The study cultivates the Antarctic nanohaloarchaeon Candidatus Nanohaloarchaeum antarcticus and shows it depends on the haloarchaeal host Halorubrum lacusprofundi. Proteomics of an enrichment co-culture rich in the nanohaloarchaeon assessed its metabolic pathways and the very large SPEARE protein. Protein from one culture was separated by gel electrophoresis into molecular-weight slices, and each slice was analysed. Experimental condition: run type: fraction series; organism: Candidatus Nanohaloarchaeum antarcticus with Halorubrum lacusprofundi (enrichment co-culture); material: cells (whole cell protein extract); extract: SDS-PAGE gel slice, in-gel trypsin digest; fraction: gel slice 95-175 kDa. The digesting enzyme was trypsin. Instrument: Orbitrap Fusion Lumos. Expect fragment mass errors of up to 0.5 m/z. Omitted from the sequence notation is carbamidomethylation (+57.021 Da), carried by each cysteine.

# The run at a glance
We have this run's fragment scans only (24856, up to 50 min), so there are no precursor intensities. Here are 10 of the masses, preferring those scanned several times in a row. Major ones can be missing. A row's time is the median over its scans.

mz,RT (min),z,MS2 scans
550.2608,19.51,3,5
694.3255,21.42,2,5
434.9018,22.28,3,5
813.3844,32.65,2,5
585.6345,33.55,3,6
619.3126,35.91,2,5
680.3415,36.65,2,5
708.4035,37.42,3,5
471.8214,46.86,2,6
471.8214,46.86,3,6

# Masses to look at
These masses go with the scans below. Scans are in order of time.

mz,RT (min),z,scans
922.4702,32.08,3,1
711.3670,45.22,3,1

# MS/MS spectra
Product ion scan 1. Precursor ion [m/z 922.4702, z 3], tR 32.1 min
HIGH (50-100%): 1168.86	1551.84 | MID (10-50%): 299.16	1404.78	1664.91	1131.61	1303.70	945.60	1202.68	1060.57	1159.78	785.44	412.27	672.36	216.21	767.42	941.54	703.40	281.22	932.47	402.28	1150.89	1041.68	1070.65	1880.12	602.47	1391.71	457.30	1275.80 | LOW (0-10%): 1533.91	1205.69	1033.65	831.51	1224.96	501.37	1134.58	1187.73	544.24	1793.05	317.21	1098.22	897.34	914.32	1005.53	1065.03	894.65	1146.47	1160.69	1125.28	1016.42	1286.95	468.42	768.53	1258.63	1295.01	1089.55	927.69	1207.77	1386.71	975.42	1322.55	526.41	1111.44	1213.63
Matched peaks: {"y3+ +QVR": 402.28, "y4+ +V": 501.37, "y5+ +T": 602.47, "y7+ +QT": 831.51, "y8+ +N": 945.60, "y9+ +D": 1060.57, "y10+ +A": 1131.61, "y11+ +A": 1202.68, "y12+ +T": 1303.70, "y13+ +T": 1404.78, "y14+ +F": 1551.84, "y15+ +I": 1664.91, "y16+ +K": 1793.05, "y16++": 897.34, "y17+ +S": 1880.12, "y21++": 1168.86, "y22++ +I": 1224.96, "y23++ +T": 1275.80, "b2+ +NT": 216.21, "b3+ +T": 317.21, "y8-H2O+": 927.69, "y13-H2O+": 1386.71, "y14-H2O++": 767.42, "y21-H2O++": 1159.78, "b3-H2O+": 299.16, "b4-H2O+": 412.27, "b12-H2O++": 672.36}
Possible sequences:
1. NTTIPTEESKIFTTAADNQTTVQVR | secure, 99%

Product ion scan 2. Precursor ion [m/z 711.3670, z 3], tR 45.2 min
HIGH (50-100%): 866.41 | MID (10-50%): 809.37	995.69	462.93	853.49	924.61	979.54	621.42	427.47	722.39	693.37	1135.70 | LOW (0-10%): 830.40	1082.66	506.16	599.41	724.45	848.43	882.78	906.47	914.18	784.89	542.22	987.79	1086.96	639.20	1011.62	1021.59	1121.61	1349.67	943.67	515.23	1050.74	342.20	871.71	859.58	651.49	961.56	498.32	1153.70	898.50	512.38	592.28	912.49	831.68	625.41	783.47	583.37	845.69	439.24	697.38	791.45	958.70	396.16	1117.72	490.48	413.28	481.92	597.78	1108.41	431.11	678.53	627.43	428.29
Matched peaks: {"y5+": 621.42, "y6+ +T": 722.39, "y7+ +S": 809.37, "y8+ +G": 866.41, "y9+ +L": 979.54, "y11+ +AA": 1121.61, "y13+ +VE": 1349.67, "y19++": 987.79, "b6+": 599.41, "b8+ +AL": 783.47, "b10+ +VE": 1011.62, "b11+ +A": 1082.66, "b12+ +A": 1153.70, "y7-H2O+": 791.45, "y8-H2O+": 848.43, "y9-H2O+": 961.56, "b12-H2O+": 1135.70, "b10++ or y4+": 506.16}
Possible sequences:
1. ASPPFVALVEAALGSTDTTER | secure, 99%

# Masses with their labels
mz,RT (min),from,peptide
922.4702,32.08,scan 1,NTTIPTEESKIFTTAADNQTTVQVR
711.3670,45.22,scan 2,ASPPFVALVEAALGSTDTTER